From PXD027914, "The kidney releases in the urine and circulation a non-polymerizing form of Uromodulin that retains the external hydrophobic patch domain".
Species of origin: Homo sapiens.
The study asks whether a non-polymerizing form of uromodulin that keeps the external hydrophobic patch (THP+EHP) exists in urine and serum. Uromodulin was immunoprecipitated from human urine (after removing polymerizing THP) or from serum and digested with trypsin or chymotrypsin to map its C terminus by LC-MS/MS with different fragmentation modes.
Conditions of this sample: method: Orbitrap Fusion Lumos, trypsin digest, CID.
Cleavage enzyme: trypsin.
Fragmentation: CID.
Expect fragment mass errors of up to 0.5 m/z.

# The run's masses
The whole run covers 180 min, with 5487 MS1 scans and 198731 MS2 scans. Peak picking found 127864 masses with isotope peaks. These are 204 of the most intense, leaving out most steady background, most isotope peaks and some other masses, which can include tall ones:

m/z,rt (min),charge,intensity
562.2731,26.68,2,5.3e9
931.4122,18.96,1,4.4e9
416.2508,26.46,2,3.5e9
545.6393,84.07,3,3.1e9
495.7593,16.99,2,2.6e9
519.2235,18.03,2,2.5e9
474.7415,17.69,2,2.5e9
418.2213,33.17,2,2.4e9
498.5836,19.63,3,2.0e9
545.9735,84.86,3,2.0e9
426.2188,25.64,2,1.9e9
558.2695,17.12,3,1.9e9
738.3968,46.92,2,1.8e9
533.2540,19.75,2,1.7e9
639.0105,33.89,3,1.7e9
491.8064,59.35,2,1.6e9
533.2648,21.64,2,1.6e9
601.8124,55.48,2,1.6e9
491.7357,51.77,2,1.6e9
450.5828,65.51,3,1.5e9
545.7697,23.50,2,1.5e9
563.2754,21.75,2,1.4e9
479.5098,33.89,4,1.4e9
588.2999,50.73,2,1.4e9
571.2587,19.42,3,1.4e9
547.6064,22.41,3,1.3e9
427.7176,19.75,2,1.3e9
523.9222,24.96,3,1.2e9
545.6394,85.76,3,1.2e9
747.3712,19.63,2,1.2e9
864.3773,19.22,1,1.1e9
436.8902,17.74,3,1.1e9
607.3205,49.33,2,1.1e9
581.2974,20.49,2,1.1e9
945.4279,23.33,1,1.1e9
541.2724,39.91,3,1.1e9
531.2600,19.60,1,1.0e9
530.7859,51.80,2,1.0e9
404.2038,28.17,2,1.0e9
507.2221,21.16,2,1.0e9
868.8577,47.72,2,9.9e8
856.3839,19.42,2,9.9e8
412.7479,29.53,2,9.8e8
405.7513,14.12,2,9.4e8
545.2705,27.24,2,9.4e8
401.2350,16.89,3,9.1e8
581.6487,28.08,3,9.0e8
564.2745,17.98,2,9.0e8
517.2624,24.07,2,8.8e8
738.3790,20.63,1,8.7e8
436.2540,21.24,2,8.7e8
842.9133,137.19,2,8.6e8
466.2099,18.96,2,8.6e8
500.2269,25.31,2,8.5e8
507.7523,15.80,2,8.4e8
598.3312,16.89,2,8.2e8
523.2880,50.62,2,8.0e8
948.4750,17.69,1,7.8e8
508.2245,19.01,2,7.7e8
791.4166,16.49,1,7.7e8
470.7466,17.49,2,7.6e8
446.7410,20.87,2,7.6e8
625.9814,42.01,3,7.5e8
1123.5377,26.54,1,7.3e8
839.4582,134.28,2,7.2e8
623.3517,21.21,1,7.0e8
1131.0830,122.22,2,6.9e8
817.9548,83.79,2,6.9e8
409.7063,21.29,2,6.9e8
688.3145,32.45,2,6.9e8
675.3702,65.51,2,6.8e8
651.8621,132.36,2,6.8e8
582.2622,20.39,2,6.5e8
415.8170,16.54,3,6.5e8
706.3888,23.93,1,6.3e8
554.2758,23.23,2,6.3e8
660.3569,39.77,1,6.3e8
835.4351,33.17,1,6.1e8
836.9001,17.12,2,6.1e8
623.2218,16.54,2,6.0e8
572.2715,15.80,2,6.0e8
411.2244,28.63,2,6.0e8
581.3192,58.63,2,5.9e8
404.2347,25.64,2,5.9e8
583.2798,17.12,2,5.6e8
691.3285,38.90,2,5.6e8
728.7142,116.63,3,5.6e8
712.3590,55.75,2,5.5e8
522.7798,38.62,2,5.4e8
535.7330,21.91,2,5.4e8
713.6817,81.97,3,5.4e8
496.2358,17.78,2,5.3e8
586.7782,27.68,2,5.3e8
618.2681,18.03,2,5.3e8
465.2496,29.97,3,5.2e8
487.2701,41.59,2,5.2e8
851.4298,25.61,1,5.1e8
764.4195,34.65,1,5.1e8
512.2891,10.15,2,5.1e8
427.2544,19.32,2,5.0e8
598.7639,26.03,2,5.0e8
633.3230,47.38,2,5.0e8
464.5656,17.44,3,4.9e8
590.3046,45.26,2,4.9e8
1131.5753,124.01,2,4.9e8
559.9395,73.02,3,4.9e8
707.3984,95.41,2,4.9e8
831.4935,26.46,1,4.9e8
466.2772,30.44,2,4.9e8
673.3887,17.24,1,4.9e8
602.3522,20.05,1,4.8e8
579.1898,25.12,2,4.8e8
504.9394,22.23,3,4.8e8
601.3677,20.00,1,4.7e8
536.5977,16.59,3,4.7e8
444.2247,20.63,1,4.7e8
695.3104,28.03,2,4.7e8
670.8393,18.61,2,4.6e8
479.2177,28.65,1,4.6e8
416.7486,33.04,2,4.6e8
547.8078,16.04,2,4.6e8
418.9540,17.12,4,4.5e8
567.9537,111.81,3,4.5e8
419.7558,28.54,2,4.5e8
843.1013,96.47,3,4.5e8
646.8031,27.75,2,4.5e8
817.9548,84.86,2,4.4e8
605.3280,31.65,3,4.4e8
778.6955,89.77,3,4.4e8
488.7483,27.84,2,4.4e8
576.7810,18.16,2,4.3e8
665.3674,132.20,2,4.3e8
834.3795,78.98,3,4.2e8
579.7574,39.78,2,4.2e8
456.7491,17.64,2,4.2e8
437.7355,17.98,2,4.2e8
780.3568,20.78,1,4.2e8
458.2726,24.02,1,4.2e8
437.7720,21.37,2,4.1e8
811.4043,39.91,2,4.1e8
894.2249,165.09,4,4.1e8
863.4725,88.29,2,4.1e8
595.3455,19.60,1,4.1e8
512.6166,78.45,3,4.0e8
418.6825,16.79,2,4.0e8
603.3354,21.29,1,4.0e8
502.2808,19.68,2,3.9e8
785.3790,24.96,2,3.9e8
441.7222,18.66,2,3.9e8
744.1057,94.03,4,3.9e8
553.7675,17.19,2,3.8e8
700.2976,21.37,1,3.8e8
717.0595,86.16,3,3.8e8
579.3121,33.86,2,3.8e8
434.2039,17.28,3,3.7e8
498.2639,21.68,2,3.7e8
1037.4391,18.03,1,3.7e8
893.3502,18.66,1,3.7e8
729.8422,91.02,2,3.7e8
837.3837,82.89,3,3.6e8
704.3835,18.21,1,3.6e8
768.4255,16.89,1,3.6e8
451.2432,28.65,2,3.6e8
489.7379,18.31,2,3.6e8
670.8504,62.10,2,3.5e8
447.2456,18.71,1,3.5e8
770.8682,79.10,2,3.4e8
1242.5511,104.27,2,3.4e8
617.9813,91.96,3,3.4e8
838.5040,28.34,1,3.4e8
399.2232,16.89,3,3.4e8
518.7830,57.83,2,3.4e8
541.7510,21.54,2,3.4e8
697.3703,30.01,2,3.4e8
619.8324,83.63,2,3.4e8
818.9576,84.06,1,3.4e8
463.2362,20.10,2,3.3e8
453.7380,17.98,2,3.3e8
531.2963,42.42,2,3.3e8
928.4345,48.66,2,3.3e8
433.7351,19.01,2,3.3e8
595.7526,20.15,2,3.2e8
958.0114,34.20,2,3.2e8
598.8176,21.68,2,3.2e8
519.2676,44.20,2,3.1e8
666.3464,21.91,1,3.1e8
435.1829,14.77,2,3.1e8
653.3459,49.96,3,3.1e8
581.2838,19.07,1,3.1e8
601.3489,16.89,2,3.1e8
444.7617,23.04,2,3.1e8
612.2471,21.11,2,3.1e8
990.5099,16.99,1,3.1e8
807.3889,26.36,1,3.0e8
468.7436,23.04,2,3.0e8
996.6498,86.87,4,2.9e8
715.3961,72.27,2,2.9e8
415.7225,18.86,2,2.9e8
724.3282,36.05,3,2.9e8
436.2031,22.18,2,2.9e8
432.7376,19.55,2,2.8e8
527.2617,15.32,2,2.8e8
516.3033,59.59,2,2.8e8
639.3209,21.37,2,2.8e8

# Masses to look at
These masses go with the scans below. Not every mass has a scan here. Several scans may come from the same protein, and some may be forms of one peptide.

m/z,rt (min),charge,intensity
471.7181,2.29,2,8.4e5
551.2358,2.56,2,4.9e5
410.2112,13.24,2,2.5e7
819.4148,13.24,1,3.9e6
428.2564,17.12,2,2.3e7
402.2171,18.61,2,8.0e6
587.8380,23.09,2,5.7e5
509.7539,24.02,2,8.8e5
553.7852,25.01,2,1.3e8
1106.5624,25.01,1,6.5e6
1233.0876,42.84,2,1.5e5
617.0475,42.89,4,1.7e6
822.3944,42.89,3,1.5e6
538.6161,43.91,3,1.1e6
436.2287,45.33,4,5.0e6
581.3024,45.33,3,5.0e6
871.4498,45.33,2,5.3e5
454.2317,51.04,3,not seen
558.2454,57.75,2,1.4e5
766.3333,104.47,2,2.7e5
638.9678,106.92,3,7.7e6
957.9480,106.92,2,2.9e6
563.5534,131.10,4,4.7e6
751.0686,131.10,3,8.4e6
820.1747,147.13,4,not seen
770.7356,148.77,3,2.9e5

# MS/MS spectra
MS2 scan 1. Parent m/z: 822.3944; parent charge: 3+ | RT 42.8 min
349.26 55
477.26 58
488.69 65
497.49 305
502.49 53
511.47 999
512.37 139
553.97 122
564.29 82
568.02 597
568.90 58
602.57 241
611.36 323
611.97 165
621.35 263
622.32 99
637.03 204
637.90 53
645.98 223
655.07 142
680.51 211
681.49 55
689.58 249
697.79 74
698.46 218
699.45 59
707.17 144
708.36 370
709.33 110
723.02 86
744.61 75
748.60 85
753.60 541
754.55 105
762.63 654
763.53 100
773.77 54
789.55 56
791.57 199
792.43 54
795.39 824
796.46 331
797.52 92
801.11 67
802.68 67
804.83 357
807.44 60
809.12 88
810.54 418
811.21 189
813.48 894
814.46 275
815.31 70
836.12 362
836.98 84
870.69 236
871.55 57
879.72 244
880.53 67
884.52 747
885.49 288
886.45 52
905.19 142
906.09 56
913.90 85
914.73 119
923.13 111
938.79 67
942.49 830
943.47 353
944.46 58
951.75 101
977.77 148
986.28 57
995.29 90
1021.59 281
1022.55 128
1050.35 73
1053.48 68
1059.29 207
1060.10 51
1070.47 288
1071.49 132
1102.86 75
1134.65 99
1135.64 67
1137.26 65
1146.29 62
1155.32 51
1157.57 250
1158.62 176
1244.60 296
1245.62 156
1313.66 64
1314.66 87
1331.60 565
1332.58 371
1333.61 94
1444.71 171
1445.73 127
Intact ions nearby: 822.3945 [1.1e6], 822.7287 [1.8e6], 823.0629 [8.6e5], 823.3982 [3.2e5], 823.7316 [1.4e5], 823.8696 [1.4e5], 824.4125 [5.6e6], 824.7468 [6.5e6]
Peak assignments:
| m/z | ion |
|---|---|
| 349.26 | y3 |
| 477.26 | y4 |
| 564.29 | y5 |
| 621.35 | y6 |
| 708.36 | y7 |
| 795.39 | y8 |
| 942.49 | y9 |
| 1070.47 | y10 |
| 1157.57 | y11 |
| 1244.60 | y12 |
| 1331.60 | y13 |
| 1444.71 | y14 |
| 723.02 | y14++ |
| 791.57 | y15++ |
| 977.77 | y19++ |
| 1155.32 | y22++ |
| 698.46 | b6 |
| 813.48 | b7 |
| 1021.59 | b9 |
| 511.47 | b9++ |
| 1134.65 | b10 |
| 568.02 | b10++ |
| 611.36 | b11++ |
| 655.07 | b12++ |
| 762.63 | b14++ |
| 836.12 | b15++ |
| 879.72 | b16++ |
| 923.13 | b17++ |
| 951.75 | b18++ |
| 995.29 | b19++ |
| 1059.29 | b20++ |
| 1102.86 | b21++ |
| 1053.48 | y10-NH3 |
| 1313.66 | y13-H2O |
| 680.51 | b6-H2O |
| 602.57 | b11-H2O++ |
| 753.60 | b14-H2O++ |
| 870.69 | b16-H2O++ |
| 1137.26 | b22-H2O++ |
| 884.52 | b8 or y17++ |
| 622.32 | y6 13C |
| 699.45 | b6 13C |
| 709.33 | y7 13C |
| 796.46 | y8 13C |
| 814.46 | b7 13C |
| 943.47 | y9 13C |
| 1022.55 | b9 13C |
| 1071.49 | y10 13C |
| 1135.64 | b10 13C |
| 1158.62 | y11 13C |
| 1245.62 | y12 13C |
| 1332.58 | y13 13C |
| 1445.73 | y14 13C |
Putative peptide: RLLEGEDAHLSSSQFSSGSQSSR
Confidence: 99%
Protein: Keratin, type I cytoskeletal 14 (KRT14, P02533) (or a close relative), a common contaminant

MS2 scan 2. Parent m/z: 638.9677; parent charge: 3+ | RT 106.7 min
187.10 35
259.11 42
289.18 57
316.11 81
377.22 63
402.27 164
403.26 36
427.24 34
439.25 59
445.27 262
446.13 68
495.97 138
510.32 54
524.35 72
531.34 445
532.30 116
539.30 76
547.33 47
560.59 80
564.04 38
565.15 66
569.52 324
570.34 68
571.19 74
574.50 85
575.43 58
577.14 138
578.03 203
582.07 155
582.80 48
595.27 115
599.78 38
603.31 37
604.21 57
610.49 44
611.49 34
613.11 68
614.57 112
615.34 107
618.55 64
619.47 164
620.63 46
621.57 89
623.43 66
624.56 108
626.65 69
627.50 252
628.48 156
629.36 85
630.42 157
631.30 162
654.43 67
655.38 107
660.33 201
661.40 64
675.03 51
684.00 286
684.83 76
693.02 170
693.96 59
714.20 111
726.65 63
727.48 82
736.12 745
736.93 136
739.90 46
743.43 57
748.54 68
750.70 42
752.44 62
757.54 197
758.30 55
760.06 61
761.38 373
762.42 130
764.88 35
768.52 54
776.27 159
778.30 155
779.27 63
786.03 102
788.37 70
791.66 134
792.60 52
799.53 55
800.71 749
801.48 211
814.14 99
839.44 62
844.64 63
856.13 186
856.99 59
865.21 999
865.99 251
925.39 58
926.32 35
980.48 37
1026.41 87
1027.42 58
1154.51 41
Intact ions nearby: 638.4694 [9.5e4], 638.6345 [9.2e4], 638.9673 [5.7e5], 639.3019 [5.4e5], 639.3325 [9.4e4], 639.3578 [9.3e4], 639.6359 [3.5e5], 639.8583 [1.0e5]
Peak assignments:
| m/z | ion |
|---|---|
| 289.18 | y2 |
| 402.27 | y3 |
| 531.34 | y4 |
| 660.33 | y5 |
| 761.38 | y6 |
| 495.97 | y8++ |
| 569.52 | y9++ |
| 736.12 | y11++ |
| 800.71 | y12++ |
| 865.21 | y13++ |
| 187.10 | b2 |
| 316.11 | b3 |
| 631.30 | b5 |
| 778.30 | b6 |
| 925.39 | b7 |
| 1026.41 | b8 |
| 1154.51 | b9 |
| 578.03 | b9++ |
| 693.02 | b11++ |
| 757.54 | b12++ |
| 814.14 | b13++ |
| 743.43 | y6-H2O |
| 856.13 | y13-H2O++ |
| 619.47 | b10-H2O++ |
| 684.00 | b11-H2O++ |
| 445.27 | b4 or y7++ |
| 403.26 | y3 13C |
| 532.30 | y4 13C |
| 661.40 | y5 13C |
| 762.42 | y6 13C |
| 779.27 | b6 13C |
| 926.32 | b7 13C |
| 1027.42 | b8 13C |
Putative peptide: DAEEWFFTKTEELNR
Confidence: 99%
Protein: Keratin, type I cytoskeletal 14 (KRT14, P02533) (or a close relative), a common contaminant

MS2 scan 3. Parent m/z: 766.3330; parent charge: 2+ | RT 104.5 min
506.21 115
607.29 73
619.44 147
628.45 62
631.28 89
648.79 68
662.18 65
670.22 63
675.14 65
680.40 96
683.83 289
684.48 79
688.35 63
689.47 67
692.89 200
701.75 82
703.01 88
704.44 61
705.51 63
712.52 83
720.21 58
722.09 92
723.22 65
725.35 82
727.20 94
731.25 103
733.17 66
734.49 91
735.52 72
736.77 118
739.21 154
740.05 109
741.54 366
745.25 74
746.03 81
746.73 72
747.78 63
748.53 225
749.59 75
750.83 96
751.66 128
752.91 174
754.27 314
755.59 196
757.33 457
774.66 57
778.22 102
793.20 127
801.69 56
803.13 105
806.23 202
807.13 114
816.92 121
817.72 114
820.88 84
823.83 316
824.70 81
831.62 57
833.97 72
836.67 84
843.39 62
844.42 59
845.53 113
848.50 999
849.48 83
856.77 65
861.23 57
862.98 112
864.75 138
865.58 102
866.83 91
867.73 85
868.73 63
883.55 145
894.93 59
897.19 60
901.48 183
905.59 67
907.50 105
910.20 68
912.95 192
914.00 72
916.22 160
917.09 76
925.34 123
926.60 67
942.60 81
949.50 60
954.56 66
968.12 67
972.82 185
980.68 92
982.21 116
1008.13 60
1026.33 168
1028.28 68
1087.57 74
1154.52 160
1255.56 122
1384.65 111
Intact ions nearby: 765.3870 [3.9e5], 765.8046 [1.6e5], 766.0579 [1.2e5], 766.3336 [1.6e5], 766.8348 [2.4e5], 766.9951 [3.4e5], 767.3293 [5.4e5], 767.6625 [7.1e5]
Against scan 2, the neutral mass is about 383.23 Da lighter. Recurring here: scan 2's b5, b6, b7, b8 and b9.
Peak assignments:
| m/z | ion |
|---|---|
| 506.21 | y4 |
| 607.29 | y5 |
| 754.27 | y6 |
| 901.48 | y7 |
| 1087.57 | y8 |
| 631.28 | b5 |
| 778.22 | b6 |
| 925.34 | b7 |
| 1026.33 | b8 |
| 1154.52 | b9 |
| 1255.56 | b10 |
| 1384.65 | b11 |
| 757.33 | precursor-H2O++ |
Putative peptide: DAEEWFFTKTEE
Confidence: 99%
Protein: Keratin, type I cytoskeletal 14 (KRT14, P02533) (or a close relative), a common contaminant

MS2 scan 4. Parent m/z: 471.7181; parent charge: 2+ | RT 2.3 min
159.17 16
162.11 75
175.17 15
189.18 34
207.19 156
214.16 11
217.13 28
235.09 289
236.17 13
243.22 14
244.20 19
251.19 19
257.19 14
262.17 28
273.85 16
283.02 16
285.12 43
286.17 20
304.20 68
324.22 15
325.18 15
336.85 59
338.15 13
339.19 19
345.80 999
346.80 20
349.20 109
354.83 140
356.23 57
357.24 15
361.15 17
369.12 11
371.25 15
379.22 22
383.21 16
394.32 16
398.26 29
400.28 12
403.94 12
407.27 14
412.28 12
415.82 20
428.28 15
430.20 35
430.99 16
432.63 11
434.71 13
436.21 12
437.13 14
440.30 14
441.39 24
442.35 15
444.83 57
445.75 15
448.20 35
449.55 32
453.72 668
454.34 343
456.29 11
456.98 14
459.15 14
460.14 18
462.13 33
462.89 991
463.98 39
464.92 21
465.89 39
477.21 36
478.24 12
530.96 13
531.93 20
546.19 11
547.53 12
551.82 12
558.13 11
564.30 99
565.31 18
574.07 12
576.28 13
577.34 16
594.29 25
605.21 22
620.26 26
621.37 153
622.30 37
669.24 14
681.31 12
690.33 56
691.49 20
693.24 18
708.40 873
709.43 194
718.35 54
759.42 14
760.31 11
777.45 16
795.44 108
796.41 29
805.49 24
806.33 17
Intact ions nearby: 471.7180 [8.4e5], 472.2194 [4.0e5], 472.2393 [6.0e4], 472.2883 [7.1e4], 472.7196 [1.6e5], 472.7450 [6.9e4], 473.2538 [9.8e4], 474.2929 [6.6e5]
Compared with scan 1, the neutral mass is about 1522.74 Da lighter. Recurring here: that scan's y3, y4, y5, y6, y7 and y8.
Peak assignments:
| m/z | ion |
|---|---|
| 262.17 | y2 |
| 349.20 | y3 |
| 477.21 | y4 |
| 564.30 | y5 |
| 621.37 | y6 |
| 708.40 | y7 |
| 354.83 | y7++ |
| 795.44 | y8 |
| 398.26 | y8++ |
| 235.09 | b2 |
| 379.22 | b4 |
| 594.29 | b6 |
| 690.33 | y7-H2O |
| 345.80 | y7-H2O++ |
| 217.13 | b2-H2O |
| 304.20 | b3-H2O |
| 448.20 | b5-H2O |
| 207.19 | a2 |
| 462.89 | precursor-H2O++ |
| 478.24 | y4 13C |
| 565.31 | y5 13C |
| 622.30 | y6 13C |
| 691.49 | y7-H2O 13C |
| 709.43 | y7 13C |
| 796.41 | y8 13C |
Putative peptide: FSSGSQSSR
Confidence: 99%
Protein: Keratin, type I cytoskeletal 14 (KRT14, P02533) (or a close relative), a common contaminant

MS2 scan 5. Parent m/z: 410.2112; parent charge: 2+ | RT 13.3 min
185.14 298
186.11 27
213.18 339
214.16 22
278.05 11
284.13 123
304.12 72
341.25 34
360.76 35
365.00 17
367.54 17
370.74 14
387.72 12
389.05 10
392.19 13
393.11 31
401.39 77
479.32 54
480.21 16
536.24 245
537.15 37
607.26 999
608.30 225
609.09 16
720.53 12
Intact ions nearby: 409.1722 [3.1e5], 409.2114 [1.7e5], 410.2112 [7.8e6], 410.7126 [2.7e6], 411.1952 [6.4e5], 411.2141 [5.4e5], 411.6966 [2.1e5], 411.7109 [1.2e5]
Peak assignments:
| m/z | ion |
|---|---|
| 479.32 | y4 |
| 536.24 | y5 |
| 607.26 | y6 |
| 304.12 | y6++ |
| 360.76 | y7++ |
| 213.18 | b2 |
| 284.13 | b3 |
| 341.25 | b4 |
| 185.14 | a2 |
| 401.39 | precursor-H2O++ |
| 480.21 | y4 13C |
| 537.15 | y5 13C |
| 608.30 | y6 13C |
Putative peptide: VLAGGSC[Carbamidomethyl]R
Confidence: 99%
Protein: Keratin, type I cytoskeletal 14 (KRT14, P02533) (or a close relative), a common contaminant

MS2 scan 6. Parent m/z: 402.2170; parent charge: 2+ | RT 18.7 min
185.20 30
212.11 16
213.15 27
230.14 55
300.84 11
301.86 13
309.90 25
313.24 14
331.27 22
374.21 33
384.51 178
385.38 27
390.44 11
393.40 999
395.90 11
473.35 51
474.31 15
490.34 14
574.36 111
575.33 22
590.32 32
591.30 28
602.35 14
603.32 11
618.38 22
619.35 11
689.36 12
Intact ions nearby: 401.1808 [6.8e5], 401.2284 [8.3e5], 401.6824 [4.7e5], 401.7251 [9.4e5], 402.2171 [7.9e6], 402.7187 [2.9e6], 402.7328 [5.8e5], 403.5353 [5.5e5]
Peak assignments:
| m/z | ion |
|---|---|
| 374.21 | y3 |
| 473.35 | y4 |
| 574.36 | y5 |
| 230.14 | b3 |
| 331.27 | b4 |
| 393.40 | precursor-H2O++ |
| 474.31 | y4 13C |
| 575.33 | y5 13C |
Putative peptide: GDGTVNLK
Confidence: 55%
Alternative assignments: other [45%]
Protein: Lysosomal phospholipase A and acyltransferase (PLA2G15, Q8NCC3), if the peptide is right

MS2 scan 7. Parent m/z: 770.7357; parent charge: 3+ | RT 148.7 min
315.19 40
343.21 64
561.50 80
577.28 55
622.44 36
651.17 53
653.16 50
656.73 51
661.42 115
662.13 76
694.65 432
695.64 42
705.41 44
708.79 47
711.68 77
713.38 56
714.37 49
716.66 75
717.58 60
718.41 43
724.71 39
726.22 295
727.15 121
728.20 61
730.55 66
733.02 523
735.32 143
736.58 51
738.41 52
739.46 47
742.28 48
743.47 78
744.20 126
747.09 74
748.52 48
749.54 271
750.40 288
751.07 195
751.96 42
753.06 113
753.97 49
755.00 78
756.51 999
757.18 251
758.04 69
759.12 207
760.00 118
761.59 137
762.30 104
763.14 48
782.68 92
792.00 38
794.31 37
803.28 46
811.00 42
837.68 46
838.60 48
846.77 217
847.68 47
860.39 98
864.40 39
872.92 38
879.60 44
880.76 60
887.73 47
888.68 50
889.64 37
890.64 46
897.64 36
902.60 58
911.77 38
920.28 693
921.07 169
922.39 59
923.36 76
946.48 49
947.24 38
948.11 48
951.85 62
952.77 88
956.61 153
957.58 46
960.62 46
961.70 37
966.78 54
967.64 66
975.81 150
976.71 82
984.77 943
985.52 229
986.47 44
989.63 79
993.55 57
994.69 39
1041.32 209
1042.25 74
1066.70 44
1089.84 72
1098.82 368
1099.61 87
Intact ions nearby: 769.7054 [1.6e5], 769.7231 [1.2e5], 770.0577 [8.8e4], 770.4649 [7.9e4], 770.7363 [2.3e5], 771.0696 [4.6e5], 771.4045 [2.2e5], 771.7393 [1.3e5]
Peak assignments:
| m/z | ion |
|---|---|
| 622.44 | y5 |
| 735.32 | y6 |
| 993.55 | y8 |
| 561.50 | y9++ |
| 661.42 | y11++ |
| 726.22 | y12++ |
| 782.68 | y13++ |
| 846.77 | y14++ |
| 920.28 | y15++ |
| 984.77 | y16++ |
| 1041.32 | y17++ |
| 694.65 | y17+++ |
| 1098.82 | y18++ |
| 733.02 | y18+++ |
| 343.21 | b3 |
| 860.39 | b7 |
| 315.19 | a3 |
| 994.69 | y8 13C |
Putative peptide: [Carbamyl]-ADLEM[Oxidation]QIESLKEELAYLKK
Confidence: 85%
Alternative assignments: other [15%]
Protein: Keratin, type I cytoskeletal 14 (KRT14, P02533) (or a close relative), a common contaminant

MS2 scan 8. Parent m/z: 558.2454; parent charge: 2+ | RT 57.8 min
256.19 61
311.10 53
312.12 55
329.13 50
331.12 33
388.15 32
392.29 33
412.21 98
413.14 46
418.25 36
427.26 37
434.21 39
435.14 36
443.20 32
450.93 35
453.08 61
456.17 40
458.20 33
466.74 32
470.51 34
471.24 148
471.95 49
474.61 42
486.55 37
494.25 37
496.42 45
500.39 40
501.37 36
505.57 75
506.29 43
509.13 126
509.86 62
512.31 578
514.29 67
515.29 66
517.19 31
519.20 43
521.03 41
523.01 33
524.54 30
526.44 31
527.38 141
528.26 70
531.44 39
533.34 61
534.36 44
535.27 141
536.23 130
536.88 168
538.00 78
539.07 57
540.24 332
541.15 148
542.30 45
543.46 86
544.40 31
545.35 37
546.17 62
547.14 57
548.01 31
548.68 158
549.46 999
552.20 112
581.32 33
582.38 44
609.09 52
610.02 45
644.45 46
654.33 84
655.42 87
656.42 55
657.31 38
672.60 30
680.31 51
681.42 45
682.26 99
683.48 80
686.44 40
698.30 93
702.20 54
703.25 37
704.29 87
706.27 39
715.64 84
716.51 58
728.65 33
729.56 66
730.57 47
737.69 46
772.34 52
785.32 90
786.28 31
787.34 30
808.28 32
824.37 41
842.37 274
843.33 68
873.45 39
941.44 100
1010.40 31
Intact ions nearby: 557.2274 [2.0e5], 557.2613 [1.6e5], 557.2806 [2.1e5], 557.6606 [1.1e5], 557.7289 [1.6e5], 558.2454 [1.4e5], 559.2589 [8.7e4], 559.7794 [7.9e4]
Peak assignments:
| m/z | ion |
|---|---|
| 388.15 | y3 |
| 535.27 | y4 |
| 698.30 | y5 |
| 785.32 | y6 |
| 842.37 | y7 |
| 941.44 | y8 |
| 471.24 | y8++ |
| 331.12 | b4 |
| 418.25 | b5 |
| 581.32 | b6 |
| 517.19 | y4-H2O |
| 680.31 | y5-H2O |
| 824.37 | y7-H2O |
| 256.19 | b3-H2O |
| 549.46 | precursor-H2O++ |
| 786.28 | y6 13C |
| 843.33 | y7 13C |
Putative peptide: SSVGSYFHTM
Confidence: 99%
Protein: Lysosomal phospholipase A and acyltransferase (PLA2G15, Q8NCC3)

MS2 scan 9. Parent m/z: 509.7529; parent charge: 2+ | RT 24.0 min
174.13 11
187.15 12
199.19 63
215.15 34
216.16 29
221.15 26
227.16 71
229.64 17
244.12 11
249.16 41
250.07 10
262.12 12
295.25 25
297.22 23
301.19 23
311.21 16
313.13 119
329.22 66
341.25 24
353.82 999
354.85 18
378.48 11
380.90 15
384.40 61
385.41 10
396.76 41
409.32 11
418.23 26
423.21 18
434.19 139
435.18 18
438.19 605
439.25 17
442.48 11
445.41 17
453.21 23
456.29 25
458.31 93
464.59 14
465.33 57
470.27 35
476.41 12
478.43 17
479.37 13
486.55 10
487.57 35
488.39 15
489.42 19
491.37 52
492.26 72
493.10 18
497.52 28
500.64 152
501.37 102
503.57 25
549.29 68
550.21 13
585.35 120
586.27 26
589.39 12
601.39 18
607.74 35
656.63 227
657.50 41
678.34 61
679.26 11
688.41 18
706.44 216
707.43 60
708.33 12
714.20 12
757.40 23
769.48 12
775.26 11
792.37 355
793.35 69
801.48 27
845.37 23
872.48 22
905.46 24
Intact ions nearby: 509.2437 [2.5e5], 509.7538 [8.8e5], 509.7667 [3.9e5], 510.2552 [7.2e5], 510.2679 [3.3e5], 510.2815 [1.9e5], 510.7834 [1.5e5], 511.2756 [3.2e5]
Peak assignments:
| m/z | ion |
|---|---|
| 418.23 | y3 |
| 549.29 | y4 |
| 678.34 | y5 |
| 792.37 | y6 |
| 396.76 | y6++ |
| 905.46 | y7 |
| 227.16 | b2 |
| 341.25 | b3 |
| 470.27 | b4 |
| 757.40 | b6 |
| 872.48 | b7 |
| 199.19 | a2 |
| 313.13 | a3 |
| 500.64 | precursor-H2O++ |
| 550.21 | y4 13C |
| 679.26 | y5 13C |
| 793.35 | y6 13C |
Putative peptide: ILNEMRDQ
Confidence: 99%
Protein: Keratin, type I cytoskeletal 14 (KRT14, P02533) (or a close relative), a common contaminant

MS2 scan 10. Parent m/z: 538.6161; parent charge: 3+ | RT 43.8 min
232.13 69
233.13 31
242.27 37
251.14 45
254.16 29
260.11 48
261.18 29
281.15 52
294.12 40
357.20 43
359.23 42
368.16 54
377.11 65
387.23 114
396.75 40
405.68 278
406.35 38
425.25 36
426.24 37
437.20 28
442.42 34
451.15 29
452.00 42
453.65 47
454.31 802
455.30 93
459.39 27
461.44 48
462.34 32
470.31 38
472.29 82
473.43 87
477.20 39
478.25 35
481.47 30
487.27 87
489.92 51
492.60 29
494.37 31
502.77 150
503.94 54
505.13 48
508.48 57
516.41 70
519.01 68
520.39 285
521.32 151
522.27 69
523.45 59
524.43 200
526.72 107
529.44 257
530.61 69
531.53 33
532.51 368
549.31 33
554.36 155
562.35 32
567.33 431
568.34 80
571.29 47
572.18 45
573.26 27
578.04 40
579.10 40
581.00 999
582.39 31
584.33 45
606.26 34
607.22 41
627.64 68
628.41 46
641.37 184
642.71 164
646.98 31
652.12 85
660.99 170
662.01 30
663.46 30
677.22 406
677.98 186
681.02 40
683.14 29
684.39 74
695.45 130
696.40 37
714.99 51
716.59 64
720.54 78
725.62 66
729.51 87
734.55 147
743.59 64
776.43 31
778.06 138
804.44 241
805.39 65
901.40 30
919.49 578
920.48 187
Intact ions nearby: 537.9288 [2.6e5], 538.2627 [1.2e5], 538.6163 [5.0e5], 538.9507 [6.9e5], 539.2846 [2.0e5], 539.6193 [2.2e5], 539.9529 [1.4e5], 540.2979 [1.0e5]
Peak assignments:
| m/z | ion |
|---|---|
| 294.12 | y2 |
| 554.36 | y4 |
| 641.37 | y5 |
| 804.44 | y6 |
| 919.49 | y7 |
| 524.43 | y8++ |
| 581.00 | y9++ |
| 729.51 | y12++ |
| 254.16 | b2 |
| 454.31 | b4 |
| 567.33 | b5 |
| 695.45 | b6 |
| 405.68 | b7++ |
| 487.27 | b8++ |
| 660.99 | b11++ |
| 734.55 | b12++ |
| 549.31 | b5-H2O |
| 532.51 | precursor-H2O+++ |
| 455.30 | b4 13C |
| 568.34 | b5 13C |
| 696.40 | b6 13C |
| 805.39 | y6 13C |
| 920.48 | y7 13C |
Putative peptide: RPAEIKDYSPYFK
Confidence: 99%
Protein: Keratin, type I cytoskeletal 14 (KRT14, P02533) (or a close relative), a common contaminant

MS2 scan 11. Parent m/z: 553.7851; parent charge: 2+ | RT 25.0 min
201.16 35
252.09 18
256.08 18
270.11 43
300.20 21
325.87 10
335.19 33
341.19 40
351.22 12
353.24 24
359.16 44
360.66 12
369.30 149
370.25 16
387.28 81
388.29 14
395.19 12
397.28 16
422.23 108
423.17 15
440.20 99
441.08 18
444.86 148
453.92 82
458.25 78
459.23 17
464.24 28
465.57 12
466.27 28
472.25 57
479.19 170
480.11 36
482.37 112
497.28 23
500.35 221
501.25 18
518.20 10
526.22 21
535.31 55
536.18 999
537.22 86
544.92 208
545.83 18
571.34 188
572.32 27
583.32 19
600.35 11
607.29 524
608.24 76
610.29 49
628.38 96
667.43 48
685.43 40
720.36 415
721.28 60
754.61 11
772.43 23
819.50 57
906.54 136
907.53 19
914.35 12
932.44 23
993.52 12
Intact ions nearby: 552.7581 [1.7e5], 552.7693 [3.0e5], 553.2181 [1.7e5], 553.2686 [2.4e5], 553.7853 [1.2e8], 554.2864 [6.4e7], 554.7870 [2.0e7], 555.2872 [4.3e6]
Relative to scan 5, this peptide measures about 287.15 Da heavier. Recurring here: that scan's y4, y5 and y6. Shifted by that mass: scan 5's b2 to 500.35 (b5 here), b3 to 571.34 (b6 here), b4 to 628.38 (b7 here).
Peak assignments:
| m/z | ion |
|---|---|
| 335.19 | y2 |
| 422.23 | y3 |
| 479.19 | y4 |
| 536.18 | y5 |
| 607.29 | y6 |
| 720.36 | y7 |
| 819.50 | y8 |
| 906.54 | y9 |
| 453.92 | y9++ |
| 497.28 | y10++ |
| 201.16 | b2 |
| 387.28 | b4 |
| 500.35 | b5 |
| 571.34 | b6 |
| 628.38 | b7 |
| 685.43 | b8 |
| 772.43 | b9 |
| 932.44 | b10 |
| 444.86 | y9-H2O++ |
| 270.11 | b3-H2O |
| 369.30 | b4-H2O |
| 482.37 | b5-H2O |
| 610.29 | b7-H2O |
| 667.43 | b8-H2O |
| 472.25 | a5 |
| 544.92 | precursor-H2O++ |
| 370.25 | b4-H2O 13C |
| 388.29 | b4 13C |
| 423.17 | y3 13C |
| 480.11 | y4 13C |
| 501.25 | b5 13C |
| 537.22 | y5 13C |
| 572.32 | b6 13C |
| 608.24 | y6 13C |
| 721.28 | y7 13C |
| 907.53 | y9 13C |
Putative peptide: ISSVLAGGSC[Carbamidomethyl]R
Confidence: 99%
Protein: Keratin, type I cytoskeletal 14 (KRT14, P02533) (or a close relative), a common contaminant

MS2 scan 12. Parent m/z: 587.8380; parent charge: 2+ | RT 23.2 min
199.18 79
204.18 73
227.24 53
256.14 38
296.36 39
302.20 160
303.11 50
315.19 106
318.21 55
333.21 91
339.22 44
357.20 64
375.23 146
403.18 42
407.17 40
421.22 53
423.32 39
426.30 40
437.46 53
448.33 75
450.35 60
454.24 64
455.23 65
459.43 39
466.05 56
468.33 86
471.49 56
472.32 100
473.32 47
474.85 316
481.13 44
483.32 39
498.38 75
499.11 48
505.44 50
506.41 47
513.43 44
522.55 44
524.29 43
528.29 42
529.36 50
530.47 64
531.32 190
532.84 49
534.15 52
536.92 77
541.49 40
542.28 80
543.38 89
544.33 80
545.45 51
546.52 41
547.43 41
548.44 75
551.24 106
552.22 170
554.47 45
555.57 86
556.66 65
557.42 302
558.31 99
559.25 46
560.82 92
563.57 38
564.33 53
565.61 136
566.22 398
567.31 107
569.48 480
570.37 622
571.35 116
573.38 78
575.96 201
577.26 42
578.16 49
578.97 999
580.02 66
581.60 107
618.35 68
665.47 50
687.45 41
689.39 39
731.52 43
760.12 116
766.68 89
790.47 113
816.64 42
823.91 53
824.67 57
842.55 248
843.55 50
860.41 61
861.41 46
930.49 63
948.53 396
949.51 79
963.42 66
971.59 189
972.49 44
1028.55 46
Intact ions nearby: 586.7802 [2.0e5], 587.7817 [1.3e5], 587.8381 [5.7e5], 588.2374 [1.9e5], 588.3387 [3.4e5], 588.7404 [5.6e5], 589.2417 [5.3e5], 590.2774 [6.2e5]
Peak assignments:
| m/z | ion |
|---|---|
| 204.18 | y2 |
| 333.21 | y3 |
| 448.33 | y4 |
| 689.39 | y6 |
| 790.47 | y7 |
| 948.53 | y9 |
| 474.85 | y9++ |
| 531.32 | y10++ |
| 227.24 | b2 |
| 842.55 | b8 |
| 971.59 | b9 |
| 1028.55 | b10 |
| 315.19 | y3-H2O |
| 930.49 | y9-H2O |
| 468.33 | b5-H2O |
| 199.18 | a2 |
| 256.14 | a3 |
| 578.97 | precursor-H2O++ |
| 843.55 | b8 13C |
| 949.51 | y9 13C |
| 972.49 | b9 13C |
Putative peptide: ILGTTLKDEGK
Confidence: 99%
Protein: WD repeat-containing protein 1 (WDR1, O75083)

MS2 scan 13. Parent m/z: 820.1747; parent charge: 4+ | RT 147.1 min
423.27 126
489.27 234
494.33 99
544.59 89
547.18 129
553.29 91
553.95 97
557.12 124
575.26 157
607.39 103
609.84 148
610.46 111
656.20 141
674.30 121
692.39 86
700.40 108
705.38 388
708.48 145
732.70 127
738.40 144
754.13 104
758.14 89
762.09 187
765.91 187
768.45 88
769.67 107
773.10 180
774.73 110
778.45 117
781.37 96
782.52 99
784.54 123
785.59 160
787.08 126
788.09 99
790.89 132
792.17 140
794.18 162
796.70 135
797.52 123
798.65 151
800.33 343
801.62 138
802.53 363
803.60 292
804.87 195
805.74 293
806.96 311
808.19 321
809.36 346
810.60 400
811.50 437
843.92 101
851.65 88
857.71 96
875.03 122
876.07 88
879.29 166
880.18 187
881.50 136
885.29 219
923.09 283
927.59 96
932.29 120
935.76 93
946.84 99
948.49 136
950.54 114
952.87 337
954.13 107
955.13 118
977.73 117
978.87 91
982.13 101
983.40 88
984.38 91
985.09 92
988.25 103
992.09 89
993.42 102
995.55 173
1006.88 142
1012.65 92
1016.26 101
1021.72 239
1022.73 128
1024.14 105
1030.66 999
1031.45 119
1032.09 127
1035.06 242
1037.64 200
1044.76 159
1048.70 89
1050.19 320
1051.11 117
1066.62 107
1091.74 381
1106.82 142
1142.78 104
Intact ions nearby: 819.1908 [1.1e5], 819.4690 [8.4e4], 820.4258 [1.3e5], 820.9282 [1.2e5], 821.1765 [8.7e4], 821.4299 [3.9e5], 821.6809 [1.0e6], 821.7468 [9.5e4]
Peak assignments:
| m/z | ion |
|---|---|
| 423.27 | y3 |
| 494.33 | y4 |
| 607.39 | y5 |
| 708.48 | y6 |
| 809.36 | y7 |
| 995.55 | y9 |
| 1066.62 | y10 |
| 982.13 | y18++ |
| 1030.66 | y19++ |
| 1050.19 | b18++ |
| 1106.82 | b19++ |
| 800.33 | b21+++ |
Putative peptide: QEHQVLLQELPGSEHIEMLAN[Deamidated]ATTLAYLK
Confidence: 80%
Alternative assignments: other [20%]
Protein: Lysosomal phospholipase A and acyltransferase (PLA2G15, Q8NCC3), if the peptide is right

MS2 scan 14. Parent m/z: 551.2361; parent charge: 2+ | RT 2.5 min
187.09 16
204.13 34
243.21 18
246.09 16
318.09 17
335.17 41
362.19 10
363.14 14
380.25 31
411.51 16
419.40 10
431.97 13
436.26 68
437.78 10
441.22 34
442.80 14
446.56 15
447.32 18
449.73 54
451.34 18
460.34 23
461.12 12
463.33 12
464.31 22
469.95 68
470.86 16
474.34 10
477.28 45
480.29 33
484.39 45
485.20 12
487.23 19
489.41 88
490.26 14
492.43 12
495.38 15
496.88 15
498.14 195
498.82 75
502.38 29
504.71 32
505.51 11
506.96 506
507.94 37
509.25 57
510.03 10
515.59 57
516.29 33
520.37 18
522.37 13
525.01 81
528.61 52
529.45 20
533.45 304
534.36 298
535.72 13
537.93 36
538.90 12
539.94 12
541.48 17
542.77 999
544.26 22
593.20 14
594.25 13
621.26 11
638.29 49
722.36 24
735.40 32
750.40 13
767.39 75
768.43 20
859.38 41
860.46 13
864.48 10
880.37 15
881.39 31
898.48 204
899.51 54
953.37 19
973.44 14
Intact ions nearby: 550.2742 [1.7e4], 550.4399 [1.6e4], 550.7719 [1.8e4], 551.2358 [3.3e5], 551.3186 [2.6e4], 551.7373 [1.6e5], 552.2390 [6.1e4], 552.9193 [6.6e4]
Peak assignments:
| m/z | ion |
|---|---|
| 204.13 | y2 |
| 335.17 | y3 |
| 464.31 | y4 |
| 722.36 | y6 |
| 859.38 | y7 |
| 380.25 | b3 |
| 509.25 | b4 |
| 638.29 | b5 |
| 767.39 | b6 |
| 898.48 | b7 |
| 506.96 | b8++ |
| 881.39 | b7-NH3 |
| 498.14 | b8-NH3++ or b8-H2O++ |
| 768.43 | b6 13C |
| 860.46 | y7 13C |
| 899.51 | b7 13C |
Putative peptide: KNHEEEMNA
Confidence: 99%
Protein: Keratin, type I cytoskeletal 14 (KRT14, P02533) (or a close relative), a common contaminant

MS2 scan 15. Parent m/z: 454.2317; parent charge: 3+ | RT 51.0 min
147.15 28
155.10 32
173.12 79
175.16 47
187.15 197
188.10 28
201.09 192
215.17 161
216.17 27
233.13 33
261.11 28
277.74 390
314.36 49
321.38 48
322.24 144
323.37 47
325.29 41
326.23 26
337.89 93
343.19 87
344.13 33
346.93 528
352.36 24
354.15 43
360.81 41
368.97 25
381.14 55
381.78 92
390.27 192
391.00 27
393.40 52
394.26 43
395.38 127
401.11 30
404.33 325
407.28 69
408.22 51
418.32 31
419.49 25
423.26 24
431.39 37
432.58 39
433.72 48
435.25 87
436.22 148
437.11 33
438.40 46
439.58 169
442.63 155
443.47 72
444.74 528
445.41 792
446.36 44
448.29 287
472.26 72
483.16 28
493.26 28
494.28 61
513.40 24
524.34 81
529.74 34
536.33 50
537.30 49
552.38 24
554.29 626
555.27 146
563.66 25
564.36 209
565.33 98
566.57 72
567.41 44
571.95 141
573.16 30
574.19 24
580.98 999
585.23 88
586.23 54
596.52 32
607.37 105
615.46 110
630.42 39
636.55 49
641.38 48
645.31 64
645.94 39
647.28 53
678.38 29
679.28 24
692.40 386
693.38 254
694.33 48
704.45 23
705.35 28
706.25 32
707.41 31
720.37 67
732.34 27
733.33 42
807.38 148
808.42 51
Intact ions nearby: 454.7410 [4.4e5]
Against scan 10, this peptide measures about 253.15 Da lighter. The peaks in common include scan 10's y4, y5, y8++ and y9++. Shifted by that mass: that scan's b4 to 201.09 (b2 here).
Peak assignments:
| m/z | ion |
|---|---|
| 147.15 | y1 |
| 554.29 | y4 |
| 277.74 | y4++ |
| 641.38 | y5 |
| 524.34 | y8++ |
| 580.98 | y9++ |
| 201.09 | b2 |
| 720.37 | b6 |
| 807.38 | b7 |
| 404.33 | b7++ |
| 571.95 | y9-H2O++ |
| 395.38 | b7-H2O++ |
| 448.29 | precursor-H2O+++ |
| 555.27 | y4 13C |
| 808.42 | b7 13C |
Putative peptide: AEIKDYSPYFK
Confidence: 99%
Protein: Keratin, type I cytoskeletal 14 (KRT14, P02533) (or a close relative), a common contaminant

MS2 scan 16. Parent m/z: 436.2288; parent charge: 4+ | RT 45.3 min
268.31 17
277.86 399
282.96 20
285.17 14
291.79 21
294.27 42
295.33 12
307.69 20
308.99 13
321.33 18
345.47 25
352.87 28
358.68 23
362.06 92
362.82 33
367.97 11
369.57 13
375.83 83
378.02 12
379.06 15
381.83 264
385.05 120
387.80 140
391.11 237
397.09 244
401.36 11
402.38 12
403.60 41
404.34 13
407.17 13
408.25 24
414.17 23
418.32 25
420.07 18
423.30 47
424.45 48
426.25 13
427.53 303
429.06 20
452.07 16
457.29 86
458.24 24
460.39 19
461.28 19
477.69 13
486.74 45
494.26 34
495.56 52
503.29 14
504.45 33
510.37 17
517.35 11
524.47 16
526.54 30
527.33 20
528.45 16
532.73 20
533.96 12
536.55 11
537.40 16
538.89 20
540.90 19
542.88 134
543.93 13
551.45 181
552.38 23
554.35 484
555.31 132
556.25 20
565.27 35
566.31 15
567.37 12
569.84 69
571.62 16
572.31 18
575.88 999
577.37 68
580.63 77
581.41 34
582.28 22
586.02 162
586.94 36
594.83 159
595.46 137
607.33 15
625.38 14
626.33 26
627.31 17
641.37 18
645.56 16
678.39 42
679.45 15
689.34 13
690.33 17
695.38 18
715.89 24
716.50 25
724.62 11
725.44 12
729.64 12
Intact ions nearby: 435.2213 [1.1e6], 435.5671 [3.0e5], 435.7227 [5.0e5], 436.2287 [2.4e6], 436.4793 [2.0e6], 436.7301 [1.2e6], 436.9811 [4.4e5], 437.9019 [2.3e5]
Relative to scan 10, the neutral mass is about 128.06 Da heavier. The peaks in common include scan 10's y2 and y4. Moved by the same mass, divided by the ion's charge: scan 10's b8++ to 551.45 (b9++ here).
Peak assignments:
| m/z | ion |
|---|---|
| 294.27 | y2 |
| 457.29 | y3 |
| 554.35 | y4 |
| 277.86 | y4++ |
| 387.80 | y9+++ |
| 551.45 | b9++ |
| 594.83 | b10++ |
| 397.09 | b10+++ |
| 586.02 | b10-H2O++ |
| 458.24 | y3 13C |
| 555.31 | y4 13C |
Putative peptide: QRPAEIKDYSPYFK
Confidence: 99%
Protein: Keratin, type I cytoskeletal 14 (KRT14, P02533) (or a close relative), a common contaminant

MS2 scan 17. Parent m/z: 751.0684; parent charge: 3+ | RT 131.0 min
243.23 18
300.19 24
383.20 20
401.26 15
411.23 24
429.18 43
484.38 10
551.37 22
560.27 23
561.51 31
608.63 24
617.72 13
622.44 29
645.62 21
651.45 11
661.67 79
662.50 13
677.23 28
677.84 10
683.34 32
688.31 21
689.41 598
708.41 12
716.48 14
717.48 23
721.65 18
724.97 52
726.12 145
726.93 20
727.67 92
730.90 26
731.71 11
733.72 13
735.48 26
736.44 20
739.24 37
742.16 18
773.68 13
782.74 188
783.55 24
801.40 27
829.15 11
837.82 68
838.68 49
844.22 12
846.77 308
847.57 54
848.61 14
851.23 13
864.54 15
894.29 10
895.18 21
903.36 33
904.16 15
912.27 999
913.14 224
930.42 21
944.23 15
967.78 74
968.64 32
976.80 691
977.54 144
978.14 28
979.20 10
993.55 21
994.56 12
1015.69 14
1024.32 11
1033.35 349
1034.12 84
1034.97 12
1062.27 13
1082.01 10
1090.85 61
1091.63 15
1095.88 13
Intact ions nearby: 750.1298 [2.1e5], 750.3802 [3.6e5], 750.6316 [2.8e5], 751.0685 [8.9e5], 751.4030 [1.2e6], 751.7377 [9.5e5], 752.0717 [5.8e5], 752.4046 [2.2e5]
Against scan 7, the neutral mass is about 59.00 Da lighter. Shared peaks include that scan's y5, y6, y8, y9++, y11++, y12++, y13++ and y14++. Shifted by that mass: that scan's b7 to 801.40.
Peak assignments:
| m/z | ion |
|---|---|
| 551.37 | y4 |
| 622.44 | y5 |
| 735.48 | y6 |
| 993.55 | y8 |
| 561.51 | y9++ |
| 661.67 | y11++ |
| 726.12 | y12++ |
| 782.74 | y13++ |
| 846.77 | y14++ |
| 912.27 | y15++ |
| 976.80 | y16++ |
| 1033.35 | y17++ |
| 689.41 | y17+++ |
| 1090.85 | y18++ |
| 727.67 | y18+++ |
| 300.19 | b3 |
| 429.18 | b4 |
| 560.27 | b5 |
| 688.31 | b6 |
| 801.40 | b7 |
| 930.42 | b8 |
| 411.23 | b4-H2O |
| 994.56 | y8 13C |
Putative peptide: ADLEMQIESLKEELAYLKK
Confidence: 99%
Protein: Keratin, type I cytoskeletal 14 (KRT14, P02533) (or a close relative), a common contaminant

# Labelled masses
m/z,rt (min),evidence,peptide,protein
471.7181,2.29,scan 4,FSSGSQSSR,"KRT14 (or a close relative), a contaminant"
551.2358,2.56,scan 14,KNHEEEMNA,"KRT14 (or a close relative), a contaminant"
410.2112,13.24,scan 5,VLAGGSC[Carbamidomethyl]R,"KRT14 (or a close relative), a contaminant"
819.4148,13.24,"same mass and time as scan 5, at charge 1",VLAGGSC[Carbamidomethyl]R,"KRT14 (or a close relative), a contaminant"
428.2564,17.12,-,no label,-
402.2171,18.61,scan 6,GDGTVNLK (uncertain),"PLA2G15, if the peptide is right"
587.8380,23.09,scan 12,ILGTTLKDEGK,WDR1
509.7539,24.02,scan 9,ILNEMRDQ,"KRT14 (or a close relative), a contaminant"
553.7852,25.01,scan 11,ISSVLAGGSC[Carbamidomethyl]R,"KRT14 (or a close relative), a contaminant"
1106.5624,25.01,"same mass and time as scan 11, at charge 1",ISSVLAGGSC[Carbamidomethyl]R,"KRT14 (or a close relative), a contaminant"
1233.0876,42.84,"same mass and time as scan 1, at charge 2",RLLEGEDAHLSSSQFSSGSQSSR,"KRT14 (or a close relative), a contaminant"
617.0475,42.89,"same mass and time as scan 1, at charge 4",RLLEGEDAHLSSSQFSSGSQSSR,"KRT14 (or a close relative), a contaminant"
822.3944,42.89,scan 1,RLLEGEDAHLSSSQFSSGSQSSR,"KRT14 (or a close relative), a contaminant"
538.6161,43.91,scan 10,RPAEIKDYSPYFK,"KRT14 (or a close relative), a contaminant"
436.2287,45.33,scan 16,QRPAEIKDYSPYFK,"KRT14 (or a close relative), a contaminant"
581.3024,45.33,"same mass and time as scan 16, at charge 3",QRPAEIKDYSPYFK,"KRT14 (or a close relative), a contaminant"
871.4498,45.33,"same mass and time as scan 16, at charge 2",QRPAEIKDYSPYFK,"KRT14 (or a close relative), a contaminant"
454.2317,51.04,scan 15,AEIKDYSPYFK,"KRT14 (or a close relative), a contaminant"
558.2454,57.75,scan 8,SSVGSYFHTM,PLA2G15
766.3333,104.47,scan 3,DAEEWFFTKTEE,"KRT14 (or a close relative), a contaminant"
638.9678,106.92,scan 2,DAEEWFFTKTEELNR,"KRT14 (or a close relative), a contaminant"
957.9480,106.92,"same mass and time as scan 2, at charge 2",DAEEWFFTKTEELNR,"KRT14 (or a close relative), a contaminant"
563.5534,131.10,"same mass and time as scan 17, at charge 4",ADLEMQIESLKEELAYLKK,"KRT14 (or a close relative), a contaminant"
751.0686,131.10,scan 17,ADLEMQIESLKEELAYLKK,"KRT14 (or a close relative), a contaminant"
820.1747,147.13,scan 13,QEHQVLLQELPGSEHIEMLAN[Deamidated]ATTLAYLK (uncertain),"PLA2G15, if the peptide is right"
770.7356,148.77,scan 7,[Carbamyl]-ADLEM[Oxidation]QIESLKEELAYLKK,"KRT14 (or a close relative), a contaminant"

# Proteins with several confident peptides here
- Scans 1, 2, 3, 4, 5, 7, 9, 10, 11, 14, 15, 16 and 17: 12 peptides of Keratin, type I cytoskeletal 14 (KRT14, P02533), a common contaminant. These scans cover residues 31-41, 154-167, 233-259, 283-290, 301-315 and 417-439 of its 472 residues. 4 of the peptides could also come from a close relative.